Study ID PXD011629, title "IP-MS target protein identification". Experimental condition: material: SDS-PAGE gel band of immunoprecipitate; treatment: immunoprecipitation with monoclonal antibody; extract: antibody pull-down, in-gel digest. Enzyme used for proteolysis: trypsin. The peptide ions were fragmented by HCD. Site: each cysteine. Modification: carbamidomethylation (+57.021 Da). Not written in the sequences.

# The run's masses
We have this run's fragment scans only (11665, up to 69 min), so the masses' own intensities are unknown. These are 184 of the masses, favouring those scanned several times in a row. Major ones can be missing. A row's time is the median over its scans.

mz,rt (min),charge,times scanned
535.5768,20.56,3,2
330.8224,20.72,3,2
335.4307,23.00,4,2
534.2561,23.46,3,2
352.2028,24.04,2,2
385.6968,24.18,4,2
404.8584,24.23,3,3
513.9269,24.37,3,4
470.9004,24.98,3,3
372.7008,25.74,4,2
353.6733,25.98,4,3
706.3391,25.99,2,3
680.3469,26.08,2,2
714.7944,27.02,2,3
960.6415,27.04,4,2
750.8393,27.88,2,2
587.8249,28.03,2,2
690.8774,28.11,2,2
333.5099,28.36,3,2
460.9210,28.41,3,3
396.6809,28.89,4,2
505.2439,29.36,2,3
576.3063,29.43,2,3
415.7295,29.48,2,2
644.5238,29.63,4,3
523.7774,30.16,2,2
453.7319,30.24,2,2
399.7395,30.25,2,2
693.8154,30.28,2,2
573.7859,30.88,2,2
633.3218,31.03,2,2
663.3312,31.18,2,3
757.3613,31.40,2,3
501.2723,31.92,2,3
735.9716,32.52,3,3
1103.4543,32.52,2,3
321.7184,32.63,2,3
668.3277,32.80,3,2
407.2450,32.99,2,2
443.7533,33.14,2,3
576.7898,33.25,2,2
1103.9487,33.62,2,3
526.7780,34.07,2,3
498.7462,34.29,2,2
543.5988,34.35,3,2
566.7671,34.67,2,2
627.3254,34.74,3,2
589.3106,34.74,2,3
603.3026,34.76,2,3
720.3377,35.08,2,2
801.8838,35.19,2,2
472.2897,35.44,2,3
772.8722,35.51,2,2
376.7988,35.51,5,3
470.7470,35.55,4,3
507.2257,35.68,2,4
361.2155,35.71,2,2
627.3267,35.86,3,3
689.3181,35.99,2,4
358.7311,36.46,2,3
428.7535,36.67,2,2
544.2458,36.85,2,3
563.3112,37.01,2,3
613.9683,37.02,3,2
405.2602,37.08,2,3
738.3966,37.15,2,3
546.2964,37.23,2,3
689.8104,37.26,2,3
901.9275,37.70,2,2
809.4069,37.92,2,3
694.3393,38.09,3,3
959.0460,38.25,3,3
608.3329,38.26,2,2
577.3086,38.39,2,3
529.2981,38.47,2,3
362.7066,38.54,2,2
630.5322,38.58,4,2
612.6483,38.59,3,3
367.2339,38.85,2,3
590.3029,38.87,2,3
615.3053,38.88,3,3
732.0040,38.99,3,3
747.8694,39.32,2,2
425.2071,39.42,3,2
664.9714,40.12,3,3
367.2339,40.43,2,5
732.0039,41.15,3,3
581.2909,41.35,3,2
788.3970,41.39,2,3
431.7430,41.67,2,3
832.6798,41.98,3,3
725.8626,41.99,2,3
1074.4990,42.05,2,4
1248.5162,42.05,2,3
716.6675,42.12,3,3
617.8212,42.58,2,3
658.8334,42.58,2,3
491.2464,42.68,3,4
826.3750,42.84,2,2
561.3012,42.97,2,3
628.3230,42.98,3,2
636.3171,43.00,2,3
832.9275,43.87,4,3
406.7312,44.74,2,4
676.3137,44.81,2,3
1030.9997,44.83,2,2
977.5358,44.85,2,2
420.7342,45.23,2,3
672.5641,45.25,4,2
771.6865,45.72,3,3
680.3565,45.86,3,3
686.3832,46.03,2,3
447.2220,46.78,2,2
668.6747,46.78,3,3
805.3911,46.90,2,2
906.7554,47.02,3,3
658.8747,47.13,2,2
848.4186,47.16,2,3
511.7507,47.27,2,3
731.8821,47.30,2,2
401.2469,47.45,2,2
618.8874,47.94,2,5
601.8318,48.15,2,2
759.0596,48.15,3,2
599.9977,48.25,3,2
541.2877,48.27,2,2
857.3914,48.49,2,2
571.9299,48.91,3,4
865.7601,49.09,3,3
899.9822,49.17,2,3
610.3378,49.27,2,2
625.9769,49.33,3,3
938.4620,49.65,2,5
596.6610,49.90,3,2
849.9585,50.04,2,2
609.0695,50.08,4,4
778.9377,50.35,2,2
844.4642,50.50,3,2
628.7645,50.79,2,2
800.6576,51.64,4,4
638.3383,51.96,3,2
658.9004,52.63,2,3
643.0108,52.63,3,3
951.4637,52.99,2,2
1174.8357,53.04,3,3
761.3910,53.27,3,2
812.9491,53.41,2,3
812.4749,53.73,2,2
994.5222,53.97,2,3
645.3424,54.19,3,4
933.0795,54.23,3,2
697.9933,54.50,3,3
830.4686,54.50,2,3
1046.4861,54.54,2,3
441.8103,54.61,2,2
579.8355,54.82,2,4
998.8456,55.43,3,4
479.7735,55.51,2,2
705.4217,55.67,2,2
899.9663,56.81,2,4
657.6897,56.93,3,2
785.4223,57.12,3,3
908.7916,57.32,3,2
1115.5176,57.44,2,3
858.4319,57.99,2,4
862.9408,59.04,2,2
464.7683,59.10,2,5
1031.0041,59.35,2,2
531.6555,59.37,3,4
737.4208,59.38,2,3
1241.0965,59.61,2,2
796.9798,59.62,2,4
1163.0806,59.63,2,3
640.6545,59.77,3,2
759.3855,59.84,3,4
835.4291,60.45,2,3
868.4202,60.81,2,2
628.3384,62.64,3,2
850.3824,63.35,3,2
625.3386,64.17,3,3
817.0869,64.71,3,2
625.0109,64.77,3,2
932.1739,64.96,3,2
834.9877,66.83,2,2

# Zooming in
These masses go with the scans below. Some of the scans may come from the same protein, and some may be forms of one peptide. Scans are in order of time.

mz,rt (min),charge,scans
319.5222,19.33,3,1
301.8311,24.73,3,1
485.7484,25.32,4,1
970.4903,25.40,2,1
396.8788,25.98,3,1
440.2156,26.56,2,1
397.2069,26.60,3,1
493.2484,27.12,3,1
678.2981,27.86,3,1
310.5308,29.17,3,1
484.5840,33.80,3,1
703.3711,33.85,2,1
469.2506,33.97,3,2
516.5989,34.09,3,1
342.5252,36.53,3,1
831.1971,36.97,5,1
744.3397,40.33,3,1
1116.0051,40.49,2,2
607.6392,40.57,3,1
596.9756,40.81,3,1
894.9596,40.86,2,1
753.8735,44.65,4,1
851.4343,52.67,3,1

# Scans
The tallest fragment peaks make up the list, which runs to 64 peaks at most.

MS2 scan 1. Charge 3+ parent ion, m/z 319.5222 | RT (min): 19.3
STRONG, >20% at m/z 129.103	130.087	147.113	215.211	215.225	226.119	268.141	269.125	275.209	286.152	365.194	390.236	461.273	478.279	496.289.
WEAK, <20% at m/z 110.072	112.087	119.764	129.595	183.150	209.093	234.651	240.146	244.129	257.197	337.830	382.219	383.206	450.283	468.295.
Candidates:
#1 ERPLADKK	secure
From: Transport and Golgi organization protein 1 homolog (MIA3, Q5JRA6, Homo sapiens)
Peak labels:
  112.087 R-NH3 immonium
  129.103 y1-H2O+
  129.595 y2-NH3++
  130.087 y1-NH3+
  147.113 y1+
  244.129 int. DK
  257.197 y2-H2O+
  268.141 b2-H2O+
  269.125 b2-NH3+
  275.209 y2+
  286.152 b2+
  365.194 b3-H2O+
  383.206 b3+
  390.236 y3+
  461.273 y4+
  468.295 a4+
  478.279 b4-H2O+
  496.289 b4+

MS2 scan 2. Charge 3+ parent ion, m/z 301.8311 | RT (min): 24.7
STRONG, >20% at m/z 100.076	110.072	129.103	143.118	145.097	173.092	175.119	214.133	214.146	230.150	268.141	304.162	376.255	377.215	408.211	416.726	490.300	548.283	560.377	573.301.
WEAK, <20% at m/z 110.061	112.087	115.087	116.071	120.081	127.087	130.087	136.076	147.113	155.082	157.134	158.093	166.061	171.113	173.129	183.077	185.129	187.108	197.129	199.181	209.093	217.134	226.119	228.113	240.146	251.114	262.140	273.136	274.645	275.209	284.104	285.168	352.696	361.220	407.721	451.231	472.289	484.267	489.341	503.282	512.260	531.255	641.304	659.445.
Candidates:
#1 AQRPFER	secure
From: Transport and Golgi organization protein 1 homolog (MIA3, Q5JRA6, Homo sapiens)
Peak labels:
  112.087 R-NH3 immonium
  120.081 F immonium
  158.093 y1-NH3+
  175.119 y1+
  183.077 b2-NH3+
  226.119 y3++
  274.645 y4++
  304.162 y2+
  352.696 y5++
  407.721 y6-H2O++
  408.211 y6-NH3++
  416.726 y6++
  451.231 y3+
  531.255 y4-NH3+
  548.283 y4+

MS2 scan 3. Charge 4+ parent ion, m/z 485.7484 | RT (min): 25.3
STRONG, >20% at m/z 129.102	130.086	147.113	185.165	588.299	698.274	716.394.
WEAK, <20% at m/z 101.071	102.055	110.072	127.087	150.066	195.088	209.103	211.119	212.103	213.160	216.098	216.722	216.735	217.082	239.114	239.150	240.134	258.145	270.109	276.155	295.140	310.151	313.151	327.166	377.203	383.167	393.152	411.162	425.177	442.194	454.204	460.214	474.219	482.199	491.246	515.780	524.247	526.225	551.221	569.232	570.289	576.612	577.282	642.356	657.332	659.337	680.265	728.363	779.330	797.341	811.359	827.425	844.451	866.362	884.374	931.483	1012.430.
Candidates:
#1 VIGDTHASEVSQKPNTEK	secure
From: Transport and Golgi organization protein 1 homolog (MIA3, Q5JRA6, Homo sapiens)
Peak labels:
  101.071 Q immonium
  102.055 E immonium
  110.072 H immonium
  129.102 y1-H2O+
  130.086 y1-NH3+
  147.113 y1+
  185.165 a2+
  209.103 int. HA
  211.119 int. TH-CO
  212.103 int. PN
  213.160 b2+
  216.098 int. SQ
  217.082 int. DT
  239.114 int. TH
  258.145 y2-H2O+
  276.155 y2+
  295.140 int. PNT-H2O
  310.151 int. THA
  313.151 int. PNT
  377.203 y3+
  411.162 int. GDTH
  425.177 int. DTHA
  442.194 int. PNTE
  474.219 y4-NH3+
  491.246 y4+
  515.780 y9++
  570.289 y5-H2O+
  576.612 y16+++
  588.299 y5+
  659.337 y12++
  716.394 y6+
  827.425 y7-NH3+
  844.451 y7+
  931.483 y8+

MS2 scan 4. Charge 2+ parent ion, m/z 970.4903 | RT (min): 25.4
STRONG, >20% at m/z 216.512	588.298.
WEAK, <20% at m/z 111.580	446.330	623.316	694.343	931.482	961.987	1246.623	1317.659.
Candidates:
#1 VIGDTHASEVSQKPNTEK	uncertain
From: Transport and Golgi organization protein 1 homolog (MIA3, Q5JRA6, Homo sapiens), if the peptide is right
Peak labels:
  588.298 y5+
  623.316 b6+
  694.343 b7+
  931.482 y8+
  1246.623 y11+
  1317.659 y12+

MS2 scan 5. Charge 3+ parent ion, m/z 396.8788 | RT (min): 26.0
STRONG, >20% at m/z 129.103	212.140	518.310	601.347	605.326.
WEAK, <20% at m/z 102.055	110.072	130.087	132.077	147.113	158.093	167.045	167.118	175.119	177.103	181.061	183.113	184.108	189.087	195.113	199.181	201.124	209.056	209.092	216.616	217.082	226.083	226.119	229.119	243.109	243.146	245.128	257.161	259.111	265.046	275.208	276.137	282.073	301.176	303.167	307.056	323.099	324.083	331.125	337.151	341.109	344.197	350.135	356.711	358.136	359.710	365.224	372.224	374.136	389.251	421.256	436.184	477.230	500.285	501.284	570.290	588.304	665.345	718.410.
Candidates:
#1 NQDLISENKK	secure
From: Transport and Golgi organization protein 1 homolog (MIA3, Q5JRA6, Homo sapiens)
Peak labels:
  102.055 E immonium
  129.103 y1-H2O+
  130.087 y1-NH3+
  147.113 y1+
  226.083 b2-NH3+
  243.109 b2+
  275.208 y2+
  303.167 y5++
  331.125 int. SEN
  341.109 b3-NH3+
  358.136 b3+
  359.710 y6++
  372.224 y3-NH3+
  389.251 y3+
  500.285 y4-H2O+
  588.304 y5-NH3+
  605.326 y5+
  718.410 y6+

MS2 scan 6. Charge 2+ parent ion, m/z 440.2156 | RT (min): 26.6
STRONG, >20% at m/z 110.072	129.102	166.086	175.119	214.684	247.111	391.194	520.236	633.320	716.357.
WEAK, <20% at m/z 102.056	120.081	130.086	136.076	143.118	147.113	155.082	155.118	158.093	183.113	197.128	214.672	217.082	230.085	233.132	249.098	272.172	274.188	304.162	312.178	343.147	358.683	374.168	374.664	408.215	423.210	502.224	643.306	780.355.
Candidates:
#1 VM(+15.99)LESER	secure
From: Transport and Golgi organization protein 1 homolog (MIA3, Q5JRA6, Homo sapiens)
Peak labels:
  102.056 E immonium
  158.093 y1-NH3+
  175.119 y1+
  183.113 b2-CH4SO+
  217.082 int. ES
  247.111 b2+
  304.162 y2+
  374.168 y3-NH3+
  391.194 y3+
  408.215 precursor-CH4SO++
  502.224 y4-H2O+
  520.236 y4+
  633.320 y5+
  716.357 y6-CH4SO+
  780.355 y6+

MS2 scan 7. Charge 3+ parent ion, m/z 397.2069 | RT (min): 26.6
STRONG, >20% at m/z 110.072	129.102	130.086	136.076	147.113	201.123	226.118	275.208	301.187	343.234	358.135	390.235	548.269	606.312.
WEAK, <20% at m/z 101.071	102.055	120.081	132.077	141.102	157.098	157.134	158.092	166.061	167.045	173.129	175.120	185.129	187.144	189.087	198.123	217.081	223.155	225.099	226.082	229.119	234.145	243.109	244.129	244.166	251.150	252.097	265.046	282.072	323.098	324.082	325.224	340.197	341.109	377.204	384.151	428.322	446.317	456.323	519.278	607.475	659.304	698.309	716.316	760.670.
Relative to scan 5, the neutral mass is about 0.98 Da heavier. Shared peaks include that scan's b2+, b3+, y1+ and y2+. Moved by the same mass: that scan's y3+ to 390.235, y5+ to 606.312.
Candidates:
#1 NQDLISEN(+0.98)KK	secure
From: Transport and Golgi organization protein 1 homolog (MIA3, Q5JRA6, Homo sapiens)
Peak labels:
  101.071 Q immonium
  102.055 E immonium
  129.102 y1-H2O+
  130.086 y1-NH3+
  147.113 y1+
  225.099 b2-H2O+
  226.082 b2-NH3+
  243.109 b2+
  275.208 y2+
  341.109 b3-NH3+
  358.135 b3+
  390.235 y3+
  519.278 y4+
  606.312 y5+

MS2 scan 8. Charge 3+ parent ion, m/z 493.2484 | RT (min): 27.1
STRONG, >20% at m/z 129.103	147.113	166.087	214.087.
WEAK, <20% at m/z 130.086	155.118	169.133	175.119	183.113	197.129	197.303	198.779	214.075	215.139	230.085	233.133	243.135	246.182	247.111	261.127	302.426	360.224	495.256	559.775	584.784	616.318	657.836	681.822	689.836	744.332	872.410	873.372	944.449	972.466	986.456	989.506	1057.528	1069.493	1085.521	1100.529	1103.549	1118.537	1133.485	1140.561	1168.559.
Compared with scan 6, the neutral mass is about 598.31 Da heavier. Shared peaks include scan 6's b2+. Moved by the same mass: that scan's y3+ to 989.506 (y8+ here), y4+ to 1118.537 (y9+ here).
Candidates:
#1 VM(+15.99)LESEREQNVK	secure
From: Transport and Golgi organization protein 1 homolog (MIA3, Q5JRA6, Homo sapiens)
Peak labels:
  129.103 y1-H2O+
  130.086 y1-NH3+
  147.113 y1+
  183.113 b2-CH4SO+
  246.182 y2+
  247.111 b2+
  360.224 y3+
  495.256 y8++
  559.775 y9++
  616.318 y10++
  657.836 y11-CH4SO++
  689.836 y11++
  989.506 y8+
  1100.529 y9-H2O+
  1118.537 y9+
  1168.559 b10-CH4SO+

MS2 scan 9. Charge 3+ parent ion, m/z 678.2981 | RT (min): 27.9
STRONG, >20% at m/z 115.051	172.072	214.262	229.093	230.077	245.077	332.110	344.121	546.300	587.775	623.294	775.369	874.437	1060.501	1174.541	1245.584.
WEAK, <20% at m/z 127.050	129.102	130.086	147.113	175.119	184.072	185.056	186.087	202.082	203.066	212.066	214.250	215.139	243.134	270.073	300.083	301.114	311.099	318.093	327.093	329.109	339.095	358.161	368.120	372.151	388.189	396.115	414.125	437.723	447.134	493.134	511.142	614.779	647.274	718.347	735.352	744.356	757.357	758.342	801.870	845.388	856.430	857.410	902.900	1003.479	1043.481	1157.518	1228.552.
Candidates:
#1 GGNDSDELANGEVGGDRNEK	secure
From: Transport and Golgi organization protein 1 homolog (MIA3, Q5JRA6, Homo sapiens)
Peak labels:
  115.051 b2+
  129.102 y1-H2O+
  130.086 y1-NH3+
  147.113 y1+
  172.072 int. GN
  185.056 int. DS-H2O
  186.087 int. AN
  202.082 int. ND-CO
  203.066 int. DS
  212.066 b3-NH3+
  215.139 int. EL-CO
  229.093 b3+
  230.077 int. ND
  243.134 int. EL
  245.077 int. DE
  300.083 int. DSD-H2O
  301.114 int. NGE
  318.093 int. DSD
  327.093 b4-NH3+
  332.110 int. SDE
  344.121 b4+
  358.161 int. DEL
  372.151 int. ANGE
  388.189 y7++
  414.125 b5-NH3+
  437.723 y8++
  447.134 int. DSDE
  546.300 y4+
  587.775 y11++
  614.779 y12-NH3++
  623.294 y12++
  718.347 y6+
  735.352 y14-H2O++
  744.356 y14++
  757.357 y7-H2O+
  758.342 y7-NH3+
  775.369 y7+
  801.870 y15++
  845.388 y16++
  856.430 y8-H2O+
  857.410 y8-NH3+
  874.437 y8+
  902.900 y17++
  1003.479 y9+
  1043.481 y10-NH3+
  1060.501 y10+
  1157.518 y11-NH3+
  1174.541 y11+
  1228.552 y12-NH3+
  1245.584 y12+

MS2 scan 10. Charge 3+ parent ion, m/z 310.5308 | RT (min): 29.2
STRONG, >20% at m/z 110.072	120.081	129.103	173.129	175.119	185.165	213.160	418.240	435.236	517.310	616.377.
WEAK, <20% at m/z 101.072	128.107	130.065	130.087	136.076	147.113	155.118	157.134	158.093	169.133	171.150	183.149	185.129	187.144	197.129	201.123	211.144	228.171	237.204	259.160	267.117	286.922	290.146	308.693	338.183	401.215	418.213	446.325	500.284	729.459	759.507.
Candidates:
#1 TVLVVKDR	secure
From: Transport and Golgi organization protein 1 homolog (MIA3, Q5JRA6, Homo sapiens)
Peak labels:
  158.093 y1-NH3+
  173.129 a2+
  175.119 y1+
  185.165 int. VL-CO
  201.123 b2+
  213.160 int. VL
  228.171 int. VK
  259.160 y4++
  290.146 y2+
  308.693 y5++
  401.215 y3-NH3+
  418.240 y3+
  500.284 y4-NH3+
  517.310 y4+
  616.377 y5+
  729.459 y6+

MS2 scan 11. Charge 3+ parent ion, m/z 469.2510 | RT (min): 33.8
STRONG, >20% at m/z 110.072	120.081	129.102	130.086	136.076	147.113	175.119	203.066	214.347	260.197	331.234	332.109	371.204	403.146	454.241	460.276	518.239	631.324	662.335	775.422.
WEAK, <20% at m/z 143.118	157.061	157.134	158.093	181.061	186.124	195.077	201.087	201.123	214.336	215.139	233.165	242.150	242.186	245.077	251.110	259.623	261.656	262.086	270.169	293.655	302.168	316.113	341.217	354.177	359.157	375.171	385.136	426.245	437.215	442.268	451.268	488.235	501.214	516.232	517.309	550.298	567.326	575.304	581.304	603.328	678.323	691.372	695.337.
Candidates:
#1 KQNM(+15.99)ILSDEAIK	secure
From: Transport and Golgi organization protein 1 homolog (MIA3, Q5JRA6, Homo sapiens)
Peak labels:
  120.081 b2-H2O++
  129.102 y1-H2O+
  130.086 y1-NH3+
  147.113 y1+
  242.186 y2-H2O+
  251.110 b4-NH3++
  259.623 b4++
  260.197 y2+
  316.113 int. DEA
  331.234 y3+
  332.109 int. SDE
  354.177 b3-NH3+
  371.204 b3+
  375.171 int. NM(+15.99)I
  403.146 int. SDEA
  442.268 y4-H2O+
  454.241 b4-CH4SO+
  460.276 y4+
  501.214 b4-NH3+
  518.239 b4+
  567.326 b5-CH4SO+
  575.304 y5+
  603.328 a5+
  631.324 b5+
  662.335 y6+
  775.422 y7+

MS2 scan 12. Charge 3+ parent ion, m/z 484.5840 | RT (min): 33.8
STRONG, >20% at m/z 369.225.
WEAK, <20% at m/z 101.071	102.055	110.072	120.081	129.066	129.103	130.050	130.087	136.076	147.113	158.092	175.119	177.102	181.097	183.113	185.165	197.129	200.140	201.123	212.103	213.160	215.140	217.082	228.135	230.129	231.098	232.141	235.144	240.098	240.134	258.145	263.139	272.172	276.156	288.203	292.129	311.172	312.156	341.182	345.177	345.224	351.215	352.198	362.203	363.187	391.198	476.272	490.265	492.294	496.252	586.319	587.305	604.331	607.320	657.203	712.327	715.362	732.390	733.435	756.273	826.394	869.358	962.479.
Candidates:
#1 VYQVTEQQISEK	secure
From: Transport and Golgi organization protein 1 homolog (MIA3, Q5JRA6, Homo sapiens)
Peak labels:
  101.071 Q immonium
  102.055 E immonium
  129.103 y1-H2O+
  130.087 y1-NH3+
  136.076 Y immonium
  147.113 y1+
  230.129 y4-NH3++
  235.144 a2+
  258.145 y2-H2O+
  263.139 b2+
  276.156 y2+
  345.177 y3-H2O+
  363.187 y3+
  391.198 b3+
  476.272 y4+
  490.265 b4+
  586.319 y5-H2O+
  587.305 y5-NH3+
  604.331 y5+
  715.362 y6-NH3+
  732.390 y6+
  962.479 y8+

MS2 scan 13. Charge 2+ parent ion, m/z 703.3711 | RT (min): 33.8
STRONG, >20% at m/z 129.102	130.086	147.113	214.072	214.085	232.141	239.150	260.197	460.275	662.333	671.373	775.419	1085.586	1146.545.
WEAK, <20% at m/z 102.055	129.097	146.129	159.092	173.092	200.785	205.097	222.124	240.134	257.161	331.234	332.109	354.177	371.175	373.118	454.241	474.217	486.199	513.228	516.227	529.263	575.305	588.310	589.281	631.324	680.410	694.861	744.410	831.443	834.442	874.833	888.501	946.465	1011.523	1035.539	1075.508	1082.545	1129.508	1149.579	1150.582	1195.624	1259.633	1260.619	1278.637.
Same neutral mass as scan 11, in a different charge state and at about the same time. Shared peaks include scan 11's b5+, y1+, y2+, y3+, y4+, y5+, y6+ and y7+.
Candidates:
#1 KQNM(+15.99)ILSDEAIK	secure
From: Transport and Golgi organization protein 1 homolog (MIA3, Q5JRA6, Homo sapiens)
Peak labels:
  102.055 E immonium
  129.102 y1-H2O+
  130.086 y1-NH3+
  147.113 y1+
  239.150 b2-H2O+
  240.134 b2-NH3+
  257.161 b2+
  260.197 y2+
  331.234 y3+
  332.109 int. SDE
  354.177 b3-NH3+
  454.241 b4-CH4SO+
  460.275 y4+
  575.305 y5+
  631.324 b5+
  662.333 y6+
  671.373 precursor-CH4SO++
  680.410 b6-CH4SO+
  694.861 precursor-NH3++
  744.410 b6+
  775.419 y7+
  831.443 b7+
  888.501 y8+
  946.465 b8+
  1035.539 y9+
  1075.508 b9+
  1082.545 b10-CH4SO+
  1085.586 y10-CH4SO+
  1146.545 b10+
  1149.579 y10+
  1150.582 y10+ isotope
  1195.624 b11-CH4SO+
  1259.633 b11+
  1260.619 y11-NH3+

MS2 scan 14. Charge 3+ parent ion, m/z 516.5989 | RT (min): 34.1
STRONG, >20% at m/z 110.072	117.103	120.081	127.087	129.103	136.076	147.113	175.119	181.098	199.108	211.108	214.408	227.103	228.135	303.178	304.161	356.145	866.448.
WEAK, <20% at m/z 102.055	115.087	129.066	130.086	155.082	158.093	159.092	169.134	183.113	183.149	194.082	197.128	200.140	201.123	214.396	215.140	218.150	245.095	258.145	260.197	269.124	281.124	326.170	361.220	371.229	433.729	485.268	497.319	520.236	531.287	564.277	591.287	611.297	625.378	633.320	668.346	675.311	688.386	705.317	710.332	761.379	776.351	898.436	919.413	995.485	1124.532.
Candidates:
#1 VQVPEEPTHLDQR	secure
From: Transport and Golgi organization protein 1 homolog (MIA3, Q5JRA6, Homo sapiens)
Peak labels:
  102.055 E immonium
  110.072 H immonium
  158.093 y1-NH3+
  175.119 y1+
  200.140 a2+
  211.108 b2-NH3+
  228.135 b2+
  303.178 y2+
  326.170 int. VPE
  356.145 int. PEE
  433.729 y7++
  531.287 y4+
  564.277 int. PTHLD
  611.297 y10++
  668.346 y5+
  761.379 b7-H2O+
  866.448 y7+
  995.485 y8+
  1124.532 y9+

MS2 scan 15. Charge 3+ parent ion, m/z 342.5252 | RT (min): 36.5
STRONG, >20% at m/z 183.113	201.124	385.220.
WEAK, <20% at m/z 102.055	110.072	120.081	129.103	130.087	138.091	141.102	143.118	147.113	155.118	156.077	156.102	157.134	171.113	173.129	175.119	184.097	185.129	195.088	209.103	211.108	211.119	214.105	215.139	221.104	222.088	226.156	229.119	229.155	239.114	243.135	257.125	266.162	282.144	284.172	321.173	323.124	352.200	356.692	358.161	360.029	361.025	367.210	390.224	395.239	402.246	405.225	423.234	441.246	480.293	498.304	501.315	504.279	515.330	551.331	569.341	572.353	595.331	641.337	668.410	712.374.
Candidates:
#1 DLEVALTHK	secure
From: Transport and Golgi organization protein 1 homolog (MIA3, Q5JRA6, Homo sapiens)
Peak labels:
  102.055 E immonium
  110.072 H immonium
  129.103 y1-H2O+
  130.087 y1-NH3+
  143.118 int. VA-CO
  147.113 y1+
  157.134 int. AL-CO
  171.113 int. VA
  185.129 int. AL
  201.124 a2+
  211.108 b2-H2O+
  211.119 int. TH-CO
  215.139 int. LT
  221.104 int. TH-H2O
  229.119 b2+
  239.114 int. TH
  243.135 int. LE
  266.162 y2-H2O+
  284.172 y2+
  352.200 int. LTH
  358.161 b3+
  367.210 y3-H2O+
  385.220 y3+
  390.224 y7-H2O++
  423.234 int. ALTH
  480.293 y4-H2O+
  498.304 y4+
  551.331 y5-H2O+
  569.341 y5+
  668.410 y6+

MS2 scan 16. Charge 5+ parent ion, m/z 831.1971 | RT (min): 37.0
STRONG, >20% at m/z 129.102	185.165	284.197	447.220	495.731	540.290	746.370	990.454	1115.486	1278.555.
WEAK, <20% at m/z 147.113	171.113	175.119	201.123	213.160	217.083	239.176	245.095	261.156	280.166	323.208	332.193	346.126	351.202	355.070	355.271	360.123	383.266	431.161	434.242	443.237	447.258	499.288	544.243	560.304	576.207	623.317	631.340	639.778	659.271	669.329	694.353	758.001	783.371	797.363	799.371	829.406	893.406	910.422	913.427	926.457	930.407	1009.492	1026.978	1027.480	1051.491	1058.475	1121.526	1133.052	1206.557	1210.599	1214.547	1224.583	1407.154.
Candidates:
#1 VIGDTHASEVSQKPNTEKDLDPGPVTTEDTPM(+15.99)DAIDANK	probable
From: Transport and Golgi organization protein 1 homolog (MIA3, Q5JRA6, Homo sapiens)
Peak labels:
  129.102 y1-H2O+
  147.113 y1+
  185.165 a2+
  213.160 b2+
  261.156 y2+
  332.193 y3+
  346.126 int. TED
  351.202 int. PGPV
  360.123 int. PM(+15.99)D
  431.161 int. PM(+15.99)DA
  447.220 y4+
  495.731 y9++
  544.243 int. PM(+15.99)DAI
  560.304 y5+
  623.317 b6+
  631.340 y6+
  659.271 int. PM(+15.99)DAID
  694.353 b7+
  746.370 y7+
  829.406 y8-CH4SO+
  893.406 y8+
  910.422 b9+
  926.457 y9-CH4SO+
  990.454 y9+
  1009.492 b10+
  1133.052 b21++
  1224.583 b12+

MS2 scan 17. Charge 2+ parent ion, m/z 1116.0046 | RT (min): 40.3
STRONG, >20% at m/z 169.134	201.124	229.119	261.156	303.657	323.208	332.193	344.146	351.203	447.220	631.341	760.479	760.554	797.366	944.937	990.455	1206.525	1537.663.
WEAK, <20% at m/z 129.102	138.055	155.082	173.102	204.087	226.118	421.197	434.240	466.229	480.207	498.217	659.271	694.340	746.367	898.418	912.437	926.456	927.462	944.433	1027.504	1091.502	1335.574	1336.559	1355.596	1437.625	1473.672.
Relative to scan 16, this peptide measures about 1920.95 Da lighter. Recurring here: that scan's y2+, y3+, y4+, y6+, y7+ and y9+.
Candidates:
#1 DLDPGPVTTEDTPM(+15.99)DAIDANK	secure
From: Transport and Golgi organization protein 1 homolog (MIA3, Q5JRA6, Homo sapiens)
Peak labels:
  129.102 y1-H2O+
  155.082 int. PG
  201.124 a2+
  229.119 b2+
  261.156 y2+
  332.193 y3+
  344.146 b3+
  351.203 int. PGPV
  447.220 y4+
  480.207 b5-H2O+
  498.217 b5+
  631.341 y6+
  659.271 int. PM(+15.99)DAID
  694.340 b7+
  746.367 y7+
  912.437 y18-CH4SO++
  926.456 y9-CH4SO+
  944.433 y18++
  944.937 y18++ isotope
  990.455 y9+
  1027.504 y10-CH4SO+
  1091.502 y10+
  1206.525 y11+
  1335.574 y12+
  1473.672 y14-CH4SO+
  1537.663 y14+

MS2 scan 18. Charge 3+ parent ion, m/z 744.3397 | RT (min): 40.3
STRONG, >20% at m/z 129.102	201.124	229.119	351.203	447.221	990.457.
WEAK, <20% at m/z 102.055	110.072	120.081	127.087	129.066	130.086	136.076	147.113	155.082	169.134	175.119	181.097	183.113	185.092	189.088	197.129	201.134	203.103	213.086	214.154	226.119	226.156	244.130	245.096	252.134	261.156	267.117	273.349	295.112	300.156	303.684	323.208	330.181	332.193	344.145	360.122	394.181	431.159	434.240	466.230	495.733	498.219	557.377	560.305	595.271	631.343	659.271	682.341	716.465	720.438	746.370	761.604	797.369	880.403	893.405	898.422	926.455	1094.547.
The same neutral mass as scan 17, at another charge and at about the same time. Recurring here: scan 17's b3+, b5+, y2+, y3+, y4+, y6+, y7+ and y9+.
Candidates:
#1 DLDPGPVTTEDTPM(+15.99)DAIDANK	secure
From: Transport and Golgi organization protein 1 homolog (MIA3, Q5JRA6, Homo sapiens)
Peak labels:
  102.055 E immonium
  127.087 int. PG-CO
  129.102 y1-H2O+
  130.086 y1-NH3+
  147.113 y1+
  155.082 int. PG
  169.134 int. PV-CO
  185.092 int. DP-CO
  197.129 int. PV
  201.124 a2+
  203.103 int. TT
  213.086 int. DP
  229.119 b2+
  244.130 y2-NH3+
  245.096 int. PM(+15.99)
  252.134 int. PGP
  261.156 y2+
  300.156 int. DAI
  332.193 y3+
  344.145 b3+
  351.203 int. PGPV
  360.122 int. PM(+15.99)D
  431.159 int. PM(+15.99)DA
  447.221 y4+
  495.733 y9++
  498.219 b5+
  560.305 y5+
  595.271 b6+
  631.343 y6+
  659.271 int. PM(+15.99)DAID
  746.370 y7+
  893.405 y8+
  926.455 y9-CH4SO+
  990.457 y9+

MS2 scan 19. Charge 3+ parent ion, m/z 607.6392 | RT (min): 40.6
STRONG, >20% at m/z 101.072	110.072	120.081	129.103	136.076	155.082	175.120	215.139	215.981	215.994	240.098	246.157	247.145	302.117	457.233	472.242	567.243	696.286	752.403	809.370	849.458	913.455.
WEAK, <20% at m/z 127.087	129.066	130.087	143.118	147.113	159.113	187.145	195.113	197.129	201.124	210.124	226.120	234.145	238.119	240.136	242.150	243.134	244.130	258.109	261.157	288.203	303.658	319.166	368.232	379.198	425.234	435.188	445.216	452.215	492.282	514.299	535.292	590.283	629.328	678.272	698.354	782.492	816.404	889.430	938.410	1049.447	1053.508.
Candidates:
#1 KKEQLQQEIEDW(+31.99)SK	probable
From: Transport and Golgi organization protein 1 homolog (MIA3, Q5JRA6, Homo sapiens)
Peak labels:
  101.072 Q immonium
  129.103 b2++
  130.087 y1-NH3+
  147.113 y1+
  234.145 y2+
  368.232 b3-H2O+
  435.188 y3-NH3+
  452.215 y3+
  514.299 b4+
  567.243 y4+
  678.272 y5-H2O+
  696.286 y5+
  809.370 y6+
  938.410 y7+
  1049.447 y8-NH3+

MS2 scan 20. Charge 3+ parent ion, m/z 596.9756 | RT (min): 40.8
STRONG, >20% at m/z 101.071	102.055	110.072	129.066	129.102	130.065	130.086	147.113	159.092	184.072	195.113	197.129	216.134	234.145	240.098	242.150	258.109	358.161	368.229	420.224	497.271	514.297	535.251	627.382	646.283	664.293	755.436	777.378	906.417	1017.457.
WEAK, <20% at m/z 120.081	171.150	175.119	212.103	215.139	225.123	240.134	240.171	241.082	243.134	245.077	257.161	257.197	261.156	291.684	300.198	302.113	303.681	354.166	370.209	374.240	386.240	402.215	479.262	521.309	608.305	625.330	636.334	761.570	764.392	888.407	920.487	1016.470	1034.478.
Against scan 19, this peptide measures about 31.99 Da lighter. Shared peaks include scan 19's b2++, b4+, y1+ and y2+. Shifted by that mass: scan 19's y3+ to 420.224, y4+ to 535.251, y5+ to 664.293, y6+ to 777.378, y7+ to 906.417.
Candidates:
#1 KKEQLQQEIEDWSK	secure
From: Transport and Golgi organization protein 1 homolog (MIA3, Q5JRA6, Homo sapiens)
Peak labels:
  101.071 Q immonium
  102.055 E immonium
  129.102 b2++
  130.086 y1-NH3+
  147.113 y1+
  159.092 W immonium
  215.139 int. EI-CO
  216.134 y2-H2O+
  225.123 int. EI-H2O
  234.145 y2+
  240.098 int. EQ-H2O
  240.171 b2-NH3+
  242.150 int. QL
  243.134 int. EI
  245.077 int. ED
  257.197 b2+
  258.109 int. EQ
  302.113 int. DW
  358.161 int. IED
  368.229 b3-H2O+
  370.209 int. QLQ
  386.240 b3+
  402.215 y3-H2O+
  420.224 y3+
  497.271 b4-NH3+
  514.297 b4+
  535.251 y4+
  627.382 b5+
  646.283 y5-H2O+
  664.293 y5+
  755.436 b6+
  777.378 y6+
  888.407 y7-H2O+
  906.417 y7+
  1016.470 y8-H2O+
  1017.457 y8-NH3+
  1034.478 y8+

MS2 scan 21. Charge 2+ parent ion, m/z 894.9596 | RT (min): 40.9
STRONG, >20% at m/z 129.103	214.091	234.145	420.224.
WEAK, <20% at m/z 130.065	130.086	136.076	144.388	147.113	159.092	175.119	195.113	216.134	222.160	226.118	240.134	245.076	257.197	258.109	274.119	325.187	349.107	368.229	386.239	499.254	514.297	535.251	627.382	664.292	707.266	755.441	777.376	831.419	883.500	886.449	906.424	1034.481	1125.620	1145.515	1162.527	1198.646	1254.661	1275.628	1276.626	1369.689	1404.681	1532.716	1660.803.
The same neutral mass as scan 20, in a different charge state and at about the same time. Shared peaks include that scan's y1+, y2+, y3+, y4+, y5+, y6+, y7+ and y8+.
Candidates:
#1 KKEQLQQEIEDWSK	secure
From: Transport and Golgi organization protein 1 homolog (MIA3, Q5JRA6, Homo sapiens)
Peak labels:
  129.103 y1-H2O+
  130.086 y1-NH3+
  147.113 y1+
  159.092 W immonium
  216.134 y2-H2O+
  234.145 y2+
  245.076 int. ED
  257.197 b2+
  258.109 int. EQ
  274.119 int. WS
  368.229 b3-H2O+
  386.239 b3+
  420.224 y3+
  499.254 int. EQLQ
  514.297 b4+
  535.251 y4+
  627.382 b5+
  664.292 y5+
  755.441 b6+
  777.376 y6+
  883.500 b7+
  886.449 precursor-NH3++
  906.424 y7+
  1034.481 y8+
  1125.620 b9+
  1145.515 y9-NH3+
  1162.527 y9+
  1254.661 b10+
  1275.628 y10+
  1276.626 y10+ isotope
  1369.689 b11+
  1532.716 y12+
  1660.803 y13+

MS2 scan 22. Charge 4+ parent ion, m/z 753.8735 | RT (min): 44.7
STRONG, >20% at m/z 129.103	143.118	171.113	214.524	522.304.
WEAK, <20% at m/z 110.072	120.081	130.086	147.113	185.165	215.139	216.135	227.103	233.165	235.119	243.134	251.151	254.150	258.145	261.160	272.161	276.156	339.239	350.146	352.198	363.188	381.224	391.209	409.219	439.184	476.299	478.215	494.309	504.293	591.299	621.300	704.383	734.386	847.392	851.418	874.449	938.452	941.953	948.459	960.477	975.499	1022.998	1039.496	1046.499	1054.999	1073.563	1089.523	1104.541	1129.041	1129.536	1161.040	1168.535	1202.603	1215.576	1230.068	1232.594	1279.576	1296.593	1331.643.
Candidates:
#1 AVLGTIHPDPEIEESKQETSM(+15.99)ILDSEK	secure
From: Transport and Golgi organization protein 1 homolog (MIA3, Q5JRA6, Homo sapiens)
Peak labels:
  110.072 H immonium
  129.103 y1-H2O+
  130.086 y1-NH3+
  143.118 a2+
  147.113 y1+
  171.113 b2+
  215.139 int. TI
  216.135 int. SK
  227.103 int. PE
  235.119 int. HP
  243.134 int. EI
  251.151 int. IH
  254.150 int. LGT-H2O
  258.145 y2-H2O+
  272.161 int. LGT
  276.156 y2+
  350.146 int. HPD
  352.198 int. TIH
  363.188 y3+
  409.219 int. GTIH
  439.184 int. PDPE
  478.215 y4+
  591.299 y5+
  704.383 y6+
  851.418 y7+
  874.449 y8-CH4SO+
  938.452 y8+
  941.953 y16++
  975.499 y9-CH4SO+
  1022.998 y18-CH4SO++
  1039.496 y9+
  1054.999 y18++
  1104.541 y10-CH4SO+
  1129.041 y20-CH4SO++
  1129.536 y20-CH4SO++ isotope
  1161.040 y20++
  1168.535 y10+
  1232.594 y11-CH4SO+
  1279.576 y11-NH3+
  1296.593 y11+

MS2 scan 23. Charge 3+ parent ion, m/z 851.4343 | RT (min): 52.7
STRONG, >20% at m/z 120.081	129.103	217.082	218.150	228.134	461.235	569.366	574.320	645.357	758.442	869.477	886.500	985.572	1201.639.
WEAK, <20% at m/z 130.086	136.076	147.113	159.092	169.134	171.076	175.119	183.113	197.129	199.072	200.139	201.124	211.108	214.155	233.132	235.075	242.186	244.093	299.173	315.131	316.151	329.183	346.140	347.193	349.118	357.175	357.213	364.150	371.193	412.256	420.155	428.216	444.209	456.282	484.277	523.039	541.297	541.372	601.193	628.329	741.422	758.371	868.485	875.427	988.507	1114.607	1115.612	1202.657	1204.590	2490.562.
Candidates:
#1 LKDVISM(+15.99)NASEFSEVQIALNEAK	secure
From: Transport and Golgi organization protein 1 homolog (MIA3, Q5JRA6, Homo sapiens)
Peak labels:
  120.081 F immonium
  129.103 y1-H2O+
  130.086 y1-NH3+
  147.113 y1+
  199.072 int. SE-H2O
  200.139 y2-H2O+
  201.124 y2-NH3+
  217.082 int. SE
  218.150 y2+
  228.134 int. VQ
  235.075 int. SM(+15.99)
  242.186 b2+
  244.093 int. NE
  299.173 int. ALN
  315.131 int. NEA
  316.151 int. SEV
  329.183 y3-H2O+
  346.140 int. SEF-H2O
  347.193 y3+
  349.118 int. SM(+15.99)N
  357.175 int. EVQ
  357.213 b3+
  364.150 int. SEF
  412.256 int. VQIA
  420.155 int. SM(+15.99)NA
  428.216 int. ALNE
  444.209 y4-NH3+
  456.282 b4+
  461.235 y4+
  541.372 a5+
  569.366 b5+
  574.320 y5+
  628.329 y6-NH3+
  645.357 y6+
  758.442 y7+
  868.485 y8-H2O+
  869.477 y8-NH3+
  886.500 y8+
  985.572 y9+
  988.507 b9+
  1114.607 y10+
  1115.612 y10+ isotope
  1201.639 y11+
  1204.590 b11+

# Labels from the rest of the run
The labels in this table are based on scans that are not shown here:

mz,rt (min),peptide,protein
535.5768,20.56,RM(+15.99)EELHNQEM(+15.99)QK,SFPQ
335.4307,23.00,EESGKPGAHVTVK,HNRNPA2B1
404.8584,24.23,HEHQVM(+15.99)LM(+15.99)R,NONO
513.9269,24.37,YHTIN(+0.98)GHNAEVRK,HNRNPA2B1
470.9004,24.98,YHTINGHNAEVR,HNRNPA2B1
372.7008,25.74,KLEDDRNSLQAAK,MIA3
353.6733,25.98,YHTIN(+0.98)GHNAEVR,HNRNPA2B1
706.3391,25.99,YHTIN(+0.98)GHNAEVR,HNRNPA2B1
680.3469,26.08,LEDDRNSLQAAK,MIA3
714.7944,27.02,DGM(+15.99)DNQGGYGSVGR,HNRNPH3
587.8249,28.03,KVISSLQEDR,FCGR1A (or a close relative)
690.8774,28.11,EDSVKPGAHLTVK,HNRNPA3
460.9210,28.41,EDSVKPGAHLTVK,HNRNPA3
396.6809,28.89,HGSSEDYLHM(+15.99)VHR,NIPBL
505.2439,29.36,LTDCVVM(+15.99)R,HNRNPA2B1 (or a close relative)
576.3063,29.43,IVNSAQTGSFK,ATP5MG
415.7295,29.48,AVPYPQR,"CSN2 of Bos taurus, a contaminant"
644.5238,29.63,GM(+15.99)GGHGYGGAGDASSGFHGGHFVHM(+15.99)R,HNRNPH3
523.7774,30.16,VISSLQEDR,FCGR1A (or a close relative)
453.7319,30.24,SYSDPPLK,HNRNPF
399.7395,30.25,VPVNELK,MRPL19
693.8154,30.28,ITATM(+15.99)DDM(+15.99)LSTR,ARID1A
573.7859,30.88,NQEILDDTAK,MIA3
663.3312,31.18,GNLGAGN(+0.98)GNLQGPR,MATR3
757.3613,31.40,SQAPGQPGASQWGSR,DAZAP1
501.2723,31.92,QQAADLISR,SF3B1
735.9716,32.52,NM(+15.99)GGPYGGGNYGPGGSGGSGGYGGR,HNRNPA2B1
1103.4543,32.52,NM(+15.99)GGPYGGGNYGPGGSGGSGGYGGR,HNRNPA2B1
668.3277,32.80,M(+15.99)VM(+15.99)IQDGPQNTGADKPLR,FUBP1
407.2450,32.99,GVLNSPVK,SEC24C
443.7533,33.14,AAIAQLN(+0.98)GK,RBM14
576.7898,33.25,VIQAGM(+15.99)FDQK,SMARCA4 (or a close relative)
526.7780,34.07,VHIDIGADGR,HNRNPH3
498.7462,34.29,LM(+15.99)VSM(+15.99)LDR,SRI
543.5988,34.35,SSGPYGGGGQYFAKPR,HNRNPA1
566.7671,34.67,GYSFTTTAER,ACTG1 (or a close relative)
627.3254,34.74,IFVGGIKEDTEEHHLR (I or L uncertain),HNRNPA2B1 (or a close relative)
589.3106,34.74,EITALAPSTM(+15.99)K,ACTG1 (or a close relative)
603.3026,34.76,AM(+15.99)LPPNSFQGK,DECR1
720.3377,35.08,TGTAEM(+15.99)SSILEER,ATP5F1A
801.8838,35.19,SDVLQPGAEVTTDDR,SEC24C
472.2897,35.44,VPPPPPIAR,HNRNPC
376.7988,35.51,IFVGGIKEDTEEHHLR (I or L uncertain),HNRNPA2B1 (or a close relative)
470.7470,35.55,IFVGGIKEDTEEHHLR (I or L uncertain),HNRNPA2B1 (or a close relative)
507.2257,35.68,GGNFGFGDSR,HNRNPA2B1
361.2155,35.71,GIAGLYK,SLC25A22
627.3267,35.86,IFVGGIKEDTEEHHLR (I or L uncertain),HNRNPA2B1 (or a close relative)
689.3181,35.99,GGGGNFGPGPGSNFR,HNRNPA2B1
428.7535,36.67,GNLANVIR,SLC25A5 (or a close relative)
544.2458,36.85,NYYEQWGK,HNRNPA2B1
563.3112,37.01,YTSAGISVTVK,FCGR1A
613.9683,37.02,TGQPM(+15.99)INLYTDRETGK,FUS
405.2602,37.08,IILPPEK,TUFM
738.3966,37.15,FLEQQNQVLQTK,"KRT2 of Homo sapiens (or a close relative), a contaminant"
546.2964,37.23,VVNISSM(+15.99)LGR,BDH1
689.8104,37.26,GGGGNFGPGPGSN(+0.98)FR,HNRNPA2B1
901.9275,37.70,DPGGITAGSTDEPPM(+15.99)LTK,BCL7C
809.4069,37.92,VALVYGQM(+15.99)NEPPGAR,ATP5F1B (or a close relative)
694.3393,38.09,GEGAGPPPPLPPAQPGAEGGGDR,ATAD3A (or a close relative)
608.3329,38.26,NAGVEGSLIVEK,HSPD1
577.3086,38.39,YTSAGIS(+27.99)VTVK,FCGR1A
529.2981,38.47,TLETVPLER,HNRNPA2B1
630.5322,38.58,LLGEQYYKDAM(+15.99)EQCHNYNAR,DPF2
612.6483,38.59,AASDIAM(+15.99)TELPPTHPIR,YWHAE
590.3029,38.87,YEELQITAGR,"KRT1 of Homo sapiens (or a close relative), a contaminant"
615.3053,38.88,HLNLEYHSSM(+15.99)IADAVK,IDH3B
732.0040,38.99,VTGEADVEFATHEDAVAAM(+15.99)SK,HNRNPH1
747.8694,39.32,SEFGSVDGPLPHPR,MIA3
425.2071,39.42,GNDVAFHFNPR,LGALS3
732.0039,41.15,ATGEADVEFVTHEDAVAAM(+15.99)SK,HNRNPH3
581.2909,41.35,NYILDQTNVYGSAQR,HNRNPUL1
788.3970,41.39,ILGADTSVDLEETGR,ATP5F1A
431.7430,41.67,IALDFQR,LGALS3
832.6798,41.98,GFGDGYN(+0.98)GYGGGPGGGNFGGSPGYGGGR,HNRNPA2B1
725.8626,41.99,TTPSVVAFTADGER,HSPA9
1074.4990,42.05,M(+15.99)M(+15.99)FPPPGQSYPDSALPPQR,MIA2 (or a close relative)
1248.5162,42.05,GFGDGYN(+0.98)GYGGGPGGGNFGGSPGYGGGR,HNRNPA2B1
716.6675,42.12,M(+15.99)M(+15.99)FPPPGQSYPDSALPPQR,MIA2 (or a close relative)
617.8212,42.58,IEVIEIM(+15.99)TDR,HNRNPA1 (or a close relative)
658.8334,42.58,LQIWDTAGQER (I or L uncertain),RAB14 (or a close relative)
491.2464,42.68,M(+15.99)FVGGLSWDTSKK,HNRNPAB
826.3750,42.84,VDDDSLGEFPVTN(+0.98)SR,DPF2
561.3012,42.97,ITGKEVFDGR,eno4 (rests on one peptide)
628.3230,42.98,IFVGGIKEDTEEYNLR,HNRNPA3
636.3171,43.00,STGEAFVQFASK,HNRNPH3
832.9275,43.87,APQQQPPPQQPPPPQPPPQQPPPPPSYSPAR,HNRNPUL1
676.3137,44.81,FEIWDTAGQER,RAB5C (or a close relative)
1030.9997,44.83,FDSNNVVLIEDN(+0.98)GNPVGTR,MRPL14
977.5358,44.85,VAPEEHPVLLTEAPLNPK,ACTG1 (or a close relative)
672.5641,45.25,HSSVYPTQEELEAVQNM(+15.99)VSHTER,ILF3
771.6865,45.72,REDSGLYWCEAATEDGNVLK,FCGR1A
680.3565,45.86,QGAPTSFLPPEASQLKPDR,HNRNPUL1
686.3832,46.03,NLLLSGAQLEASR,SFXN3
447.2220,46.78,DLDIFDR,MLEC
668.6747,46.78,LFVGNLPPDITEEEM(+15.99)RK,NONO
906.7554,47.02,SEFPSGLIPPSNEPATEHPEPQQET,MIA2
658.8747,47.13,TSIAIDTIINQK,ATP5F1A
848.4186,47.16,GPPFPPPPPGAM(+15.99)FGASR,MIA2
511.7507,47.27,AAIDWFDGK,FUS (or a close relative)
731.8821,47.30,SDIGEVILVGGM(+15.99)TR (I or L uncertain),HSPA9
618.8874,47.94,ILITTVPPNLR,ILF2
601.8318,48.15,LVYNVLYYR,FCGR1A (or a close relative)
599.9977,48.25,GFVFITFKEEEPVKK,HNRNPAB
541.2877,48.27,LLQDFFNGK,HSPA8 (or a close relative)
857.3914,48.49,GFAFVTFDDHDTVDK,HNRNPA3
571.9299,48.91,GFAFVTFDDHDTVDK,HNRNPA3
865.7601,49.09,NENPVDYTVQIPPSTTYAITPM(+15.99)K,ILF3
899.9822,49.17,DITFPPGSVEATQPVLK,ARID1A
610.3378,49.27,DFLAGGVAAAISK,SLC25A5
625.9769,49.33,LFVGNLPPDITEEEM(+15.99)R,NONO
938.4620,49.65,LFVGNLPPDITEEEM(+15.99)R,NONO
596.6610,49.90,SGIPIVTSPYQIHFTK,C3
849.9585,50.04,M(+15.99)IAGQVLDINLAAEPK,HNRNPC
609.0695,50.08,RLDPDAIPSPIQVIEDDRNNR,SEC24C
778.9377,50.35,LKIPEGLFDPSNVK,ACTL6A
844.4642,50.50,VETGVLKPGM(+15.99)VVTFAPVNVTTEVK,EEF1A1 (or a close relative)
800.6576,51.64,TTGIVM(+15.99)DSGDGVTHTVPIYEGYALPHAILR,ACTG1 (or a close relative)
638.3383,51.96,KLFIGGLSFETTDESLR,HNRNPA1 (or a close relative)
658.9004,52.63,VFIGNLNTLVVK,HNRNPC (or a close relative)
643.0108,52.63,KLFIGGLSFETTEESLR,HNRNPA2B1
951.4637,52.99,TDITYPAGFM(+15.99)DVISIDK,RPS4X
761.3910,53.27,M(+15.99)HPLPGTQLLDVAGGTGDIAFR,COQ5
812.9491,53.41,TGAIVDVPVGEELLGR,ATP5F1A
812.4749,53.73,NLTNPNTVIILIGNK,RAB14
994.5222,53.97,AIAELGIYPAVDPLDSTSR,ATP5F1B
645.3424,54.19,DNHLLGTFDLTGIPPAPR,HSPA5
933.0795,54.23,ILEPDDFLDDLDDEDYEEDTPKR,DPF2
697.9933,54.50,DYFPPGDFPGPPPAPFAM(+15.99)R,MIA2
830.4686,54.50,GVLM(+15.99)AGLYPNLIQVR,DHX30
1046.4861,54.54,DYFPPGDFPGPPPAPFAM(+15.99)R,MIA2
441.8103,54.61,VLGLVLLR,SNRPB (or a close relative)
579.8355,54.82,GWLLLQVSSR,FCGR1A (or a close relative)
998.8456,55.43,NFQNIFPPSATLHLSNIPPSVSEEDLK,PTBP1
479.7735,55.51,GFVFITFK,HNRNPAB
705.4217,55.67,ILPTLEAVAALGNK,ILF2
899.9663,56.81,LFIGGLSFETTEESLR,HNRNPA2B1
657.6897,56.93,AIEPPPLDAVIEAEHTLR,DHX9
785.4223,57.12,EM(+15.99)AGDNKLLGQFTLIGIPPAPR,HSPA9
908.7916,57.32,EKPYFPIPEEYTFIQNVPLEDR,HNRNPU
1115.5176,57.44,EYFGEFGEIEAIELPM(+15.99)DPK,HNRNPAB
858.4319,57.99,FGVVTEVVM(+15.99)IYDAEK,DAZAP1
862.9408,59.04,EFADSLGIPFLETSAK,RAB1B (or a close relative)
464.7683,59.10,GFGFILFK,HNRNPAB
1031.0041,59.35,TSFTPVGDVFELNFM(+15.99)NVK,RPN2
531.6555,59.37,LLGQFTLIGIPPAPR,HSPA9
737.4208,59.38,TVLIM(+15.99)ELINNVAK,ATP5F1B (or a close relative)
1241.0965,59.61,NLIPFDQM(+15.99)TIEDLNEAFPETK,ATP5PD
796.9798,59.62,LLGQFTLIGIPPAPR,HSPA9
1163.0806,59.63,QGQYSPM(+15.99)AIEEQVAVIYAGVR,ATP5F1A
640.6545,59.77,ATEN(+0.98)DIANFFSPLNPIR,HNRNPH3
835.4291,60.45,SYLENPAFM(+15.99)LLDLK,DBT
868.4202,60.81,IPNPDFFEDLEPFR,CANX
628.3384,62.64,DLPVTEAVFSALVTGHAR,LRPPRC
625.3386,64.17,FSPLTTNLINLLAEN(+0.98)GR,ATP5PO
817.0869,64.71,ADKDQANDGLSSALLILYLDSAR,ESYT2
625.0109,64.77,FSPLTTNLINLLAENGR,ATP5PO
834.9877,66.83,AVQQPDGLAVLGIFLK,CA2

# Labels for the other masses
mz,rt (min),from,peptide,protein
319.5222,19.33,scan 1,ERPLADKK,MIA3
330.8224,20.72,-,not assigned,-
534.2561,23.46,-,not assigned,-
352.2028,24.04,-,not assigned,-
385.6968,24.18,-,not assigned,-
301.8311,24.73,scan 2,AQRPFER,MIA3
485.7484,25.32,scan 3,VIGDTHASEVSQKPNTEK,MIA3
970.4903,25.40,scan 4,VIGDTHASEVSQKPNTEK (uncertain),"MIA3, if the peptide is right"
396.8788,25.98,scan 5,NQDLISENKK,MIA3
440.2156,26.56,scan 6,VM(+15.99)LESER,MIA3
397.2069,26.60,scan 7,NQDLISEN(+0.98)KK,MIA3
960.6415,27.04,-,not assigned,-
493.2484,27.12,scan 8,VM(+15.99)LESEREQNVK,MIA3
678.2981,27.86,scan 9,GGNDSDELANGEVGGDRNEK,MIA3
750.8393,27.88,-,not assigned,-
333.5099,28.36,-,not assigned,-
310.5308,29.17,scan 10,TVLVVKDR,MIA3
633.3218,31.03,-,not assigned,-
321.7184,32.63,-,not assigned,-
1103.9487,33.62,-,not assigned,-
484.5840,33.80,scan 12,VYQVTEQQISEK,MIA3
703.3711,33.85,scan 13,KQNM(+15.99)ILSDEAIK,MIA3
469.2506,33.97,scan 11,KQNM(+15.99)ILSDEAIK,MIA3
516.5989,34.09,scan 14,VQVPEEPTHLDQR,MIA3
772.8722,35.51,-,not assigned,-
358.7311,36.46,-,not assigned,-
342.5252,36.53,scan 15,DLEVALTHK,MIA3
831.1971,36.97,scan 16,VIGDTHASEVSQKPNTEKDLDPGPVTTEDTPM(+15.99)DAIDANK,MIA3
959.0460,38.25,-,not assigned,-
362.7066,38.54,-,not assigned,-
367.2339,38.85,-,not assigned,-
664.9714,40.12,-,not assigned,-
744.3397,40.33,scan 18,DLDPGPVTTEDTPM(+15.99)DAIDANK,MIA3
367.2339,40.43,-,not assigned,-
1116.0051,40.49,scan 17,DLDPGPVTTEDTPM(+15.99)DAIDANK,MIA3
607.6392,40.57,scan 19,KKEQLQQEIEDW(+31.99)SK,MIA3
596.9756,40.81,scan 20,KKEQLQQEIEDWSK,MIA3
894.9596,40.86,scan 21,KKEQLQQEIEDWSK,MIA3
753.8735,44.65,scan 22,AVLGTIHPDPEIEESKQETSM(+15.99)ILDSEK,MIA3
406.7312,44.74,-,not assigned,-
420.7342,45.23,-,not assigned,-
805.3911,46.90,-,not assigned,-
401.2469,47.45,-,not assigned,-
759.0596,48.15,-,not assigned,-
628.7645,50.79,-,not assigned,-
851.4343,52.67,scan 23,LKDVISM(+15.99)NASEFSEVQIALNEAK,MIA3
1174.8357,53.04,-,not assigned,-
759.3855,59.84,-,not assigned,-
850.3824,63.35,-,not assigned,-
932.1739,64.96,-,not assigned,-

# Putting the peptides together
- Scans 1, 2, 3, 5, 6, 7, 8, 9, 10, 11, 12, 13, 14, 15, 16, 17, 18, 19, 20, 21, 22 and 23: 17 peptides of Transport and Golgi organization protein 1 homolog (MIA3, Q5JRA6, Homo sapiens). These scans cover residues 764-790, 813-827, 1076-1127, 1200-1219, 1253-1264, 1288-1309, 1314-1336, 1359-1372, 1390-1398 and 1427-1446 of its 1907 residues. Scan 4 may belong here too.